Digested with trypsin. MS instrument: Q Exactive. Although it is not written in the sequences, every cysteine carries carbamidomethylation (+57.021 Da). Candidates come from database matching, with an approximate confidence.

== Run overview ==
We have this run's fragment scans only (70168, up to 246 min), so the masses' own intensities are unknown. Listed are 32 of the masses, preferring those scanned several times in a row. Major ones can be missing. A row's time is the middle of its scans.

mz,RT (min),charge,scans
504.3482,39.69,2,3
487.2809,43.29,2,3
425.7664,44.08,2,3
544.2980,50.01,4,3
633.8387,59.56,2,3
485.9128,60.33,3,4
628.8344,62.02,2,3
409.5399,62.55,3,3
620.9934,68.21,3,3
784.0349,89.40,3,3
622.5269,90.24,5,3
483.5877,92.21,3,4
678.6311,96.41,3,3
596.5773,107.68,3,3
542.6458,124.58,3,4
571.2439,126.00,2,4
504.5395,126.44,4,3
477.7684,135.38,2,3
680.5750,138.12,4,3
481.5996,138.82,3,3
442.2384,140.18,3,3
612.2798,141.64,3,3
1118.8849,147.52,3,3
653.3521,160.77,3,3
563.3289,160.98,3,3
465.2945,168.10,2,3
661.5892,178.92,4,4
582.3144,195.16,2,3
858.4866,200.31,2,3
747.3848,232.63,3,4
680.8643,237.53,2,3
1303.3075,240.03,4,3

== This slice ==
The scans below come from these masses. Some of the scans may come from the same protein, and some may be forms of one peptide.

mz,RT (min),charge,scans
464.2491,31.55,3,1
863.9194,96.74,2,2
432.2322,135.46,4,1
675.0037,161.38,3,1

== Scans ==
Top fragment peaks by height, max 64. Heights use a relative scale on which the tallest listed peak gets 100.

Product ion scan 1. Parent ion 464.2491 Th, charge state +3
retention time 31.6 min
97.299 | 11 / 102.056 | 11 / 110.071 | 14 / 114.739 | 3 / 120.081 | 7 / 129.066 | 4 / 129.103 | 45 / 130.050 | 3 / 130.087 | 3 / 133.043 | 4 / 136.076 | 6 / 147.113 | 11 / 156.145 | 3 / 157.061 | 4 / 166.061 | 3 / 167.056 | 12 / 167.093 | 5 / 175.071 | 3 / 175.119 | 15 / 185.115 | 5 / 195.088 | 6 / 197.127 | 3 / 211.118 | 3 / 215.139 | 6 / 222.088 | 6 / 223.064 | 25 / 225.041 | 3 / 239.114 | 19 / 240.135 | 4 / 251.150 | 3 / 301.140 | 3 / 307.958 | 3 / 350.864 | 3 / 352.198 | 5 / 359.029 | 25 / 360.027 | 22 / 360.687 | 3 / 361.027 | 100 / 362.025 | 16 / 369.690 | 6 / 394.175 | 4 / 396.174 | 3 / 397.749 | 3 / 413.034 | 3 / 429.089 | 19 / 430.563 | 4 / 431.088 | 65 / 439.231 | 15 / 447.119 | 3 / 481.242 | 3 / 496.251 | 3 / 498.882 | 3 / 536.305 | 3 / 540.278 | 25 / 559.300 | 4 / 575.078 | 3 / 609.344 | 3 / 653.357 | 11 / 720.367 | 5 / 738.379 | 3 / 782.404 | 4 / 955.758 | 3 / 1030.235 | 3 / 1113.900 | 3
Putative peptide: THLEKEITTYR (prob. 99%)
Peak identities: 102.056 is imm. E | 110.071 is imm. H | 136.076 is imm. Y | 175.119 is y1 | 211.118 is a2 | 239.114 is b2 | 352.198 is b3 | 360.687 is b6-H2O^2+ | 369.690 is b6^2+ | 430.563 is y10^3+ | 439.231 is y3 | 481.242 is b4 | 540.278 is y4 | 653.357 is y5 | 720.367 is b6-H2O | 738.379 is b6 | 782.404 is y6

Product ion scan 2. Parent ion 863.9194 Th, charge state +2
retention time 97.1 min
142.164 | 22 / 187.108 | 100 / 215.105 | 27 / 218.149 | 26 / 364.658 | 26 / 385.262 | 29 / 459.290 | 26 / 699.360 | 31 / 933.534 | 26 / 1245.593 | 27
Putative peptide: DVDSAYM[Oxidation]NKVELQAK (prob. 90%)
Peak identities: 187.108 is a2 | 215.105 is b2 | 218.149 is y2 | 459.290 is y4 | 699.360 is y12^2+

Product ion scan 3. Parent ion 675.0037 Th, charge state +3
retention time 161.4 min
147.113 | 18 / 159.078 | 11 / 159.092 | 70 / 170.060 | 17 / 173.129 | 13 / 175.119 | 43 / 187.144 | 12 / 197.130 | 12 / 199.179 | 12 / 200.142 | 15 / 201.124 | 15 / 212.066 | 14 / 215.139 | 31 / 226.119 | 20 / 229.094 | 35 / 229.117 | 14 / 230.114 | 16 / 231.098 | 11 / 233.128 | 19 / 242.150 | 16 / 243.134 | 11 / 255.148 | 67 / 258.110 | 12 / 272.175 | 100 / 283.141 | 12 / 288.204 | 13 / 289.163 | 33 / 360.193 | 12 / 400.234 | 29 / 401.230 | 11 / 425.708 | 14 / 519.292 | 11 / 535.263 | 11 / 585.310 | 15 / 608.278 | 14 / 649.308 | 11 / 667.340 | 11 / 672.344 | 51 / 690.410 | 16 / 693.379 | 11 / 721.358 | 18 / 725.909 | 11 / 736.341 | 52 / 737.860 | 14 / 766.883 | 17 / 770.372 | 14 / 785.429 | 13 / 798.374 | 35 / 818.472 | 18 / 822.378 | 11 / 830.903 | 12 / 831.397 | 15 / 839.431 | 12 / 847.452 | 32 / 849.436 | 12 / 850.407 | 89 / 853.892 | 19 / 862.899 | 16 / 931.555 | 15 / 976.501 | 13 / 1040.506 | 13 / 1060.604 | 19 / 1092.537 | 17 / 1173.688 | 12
Putative peptide: YNKLYTVEYLSNM[Oxidation]VGGR (prob. 90%)
Peak identities: 175.119 is y1 | 289.163 is y3 | 519.292 is b4 | 535.263 is y5 | 585.310 is y6-CH4SO | 649.308 is y6 | 672.344 is y7-CH4SO | 736.341 is y7 | 785.429 is y8-CH4SO | 849.436 is y8

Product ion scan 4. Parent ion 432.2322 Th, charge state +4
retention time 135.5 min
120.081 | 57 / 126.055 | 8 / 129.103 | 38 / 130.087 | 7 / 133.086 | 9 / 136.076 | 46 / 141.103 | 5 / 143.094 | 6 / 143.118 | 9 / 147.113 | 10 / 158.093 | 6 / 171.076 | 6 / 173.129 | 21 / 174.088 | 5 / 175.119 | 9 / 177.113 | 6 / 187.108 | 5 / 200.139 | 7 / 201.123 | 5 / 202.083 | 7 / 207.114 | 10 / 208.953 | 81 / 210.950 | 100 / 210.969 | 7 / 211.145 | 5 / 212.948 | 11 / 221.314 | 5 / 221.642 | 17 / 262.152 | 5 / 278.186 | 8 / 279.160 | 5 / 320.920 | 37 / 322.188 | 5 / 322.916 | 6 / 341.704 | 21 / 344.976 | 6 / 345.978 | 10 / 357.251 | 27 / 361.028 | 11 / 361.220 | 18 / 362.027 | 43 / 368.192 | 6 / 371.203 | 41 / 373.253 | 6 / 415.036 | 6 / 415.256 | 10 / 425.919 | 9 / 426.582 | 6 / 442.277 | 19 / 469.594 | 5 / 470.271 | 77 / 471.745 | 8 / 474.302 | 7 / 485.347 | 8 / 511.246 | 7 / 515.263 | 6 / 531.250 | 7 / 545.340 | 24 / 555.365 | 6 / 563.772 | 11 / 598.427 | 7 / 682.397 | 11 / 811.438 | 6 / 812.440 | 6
Putative peptide: VRDVINSMEHAIVSR (prob. 99%)
Peak identities: 120.081 is b2-NH3^2+ | 158.093 is y1-NH3 | 175.119 is y1 | 262.152 is y2 | 322.188 is HAI internal | 341.704 is y6^2+ | 361.220 is y3 | 371.203 is b3 | 442.277 is a4 | 470.271 is b4 | 471.745 is y8^2+ | 474.302 is y4 | 515.263 is y9^2+ | 545.340 is y5 | 563.772 is y10-NH3^2+ | 682.397 is y6 | 811.438 is y7

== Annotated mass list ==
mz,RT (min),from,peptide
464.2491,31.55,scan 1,THLEKEITTYR
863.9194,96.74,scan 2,DVDSAYM[Oxidation]NKVELQAK
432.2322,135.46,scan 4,VRDVINSMEHAIVSR
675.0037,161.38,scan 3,YNKLYTVEYLSNM[Oxidation]VGGR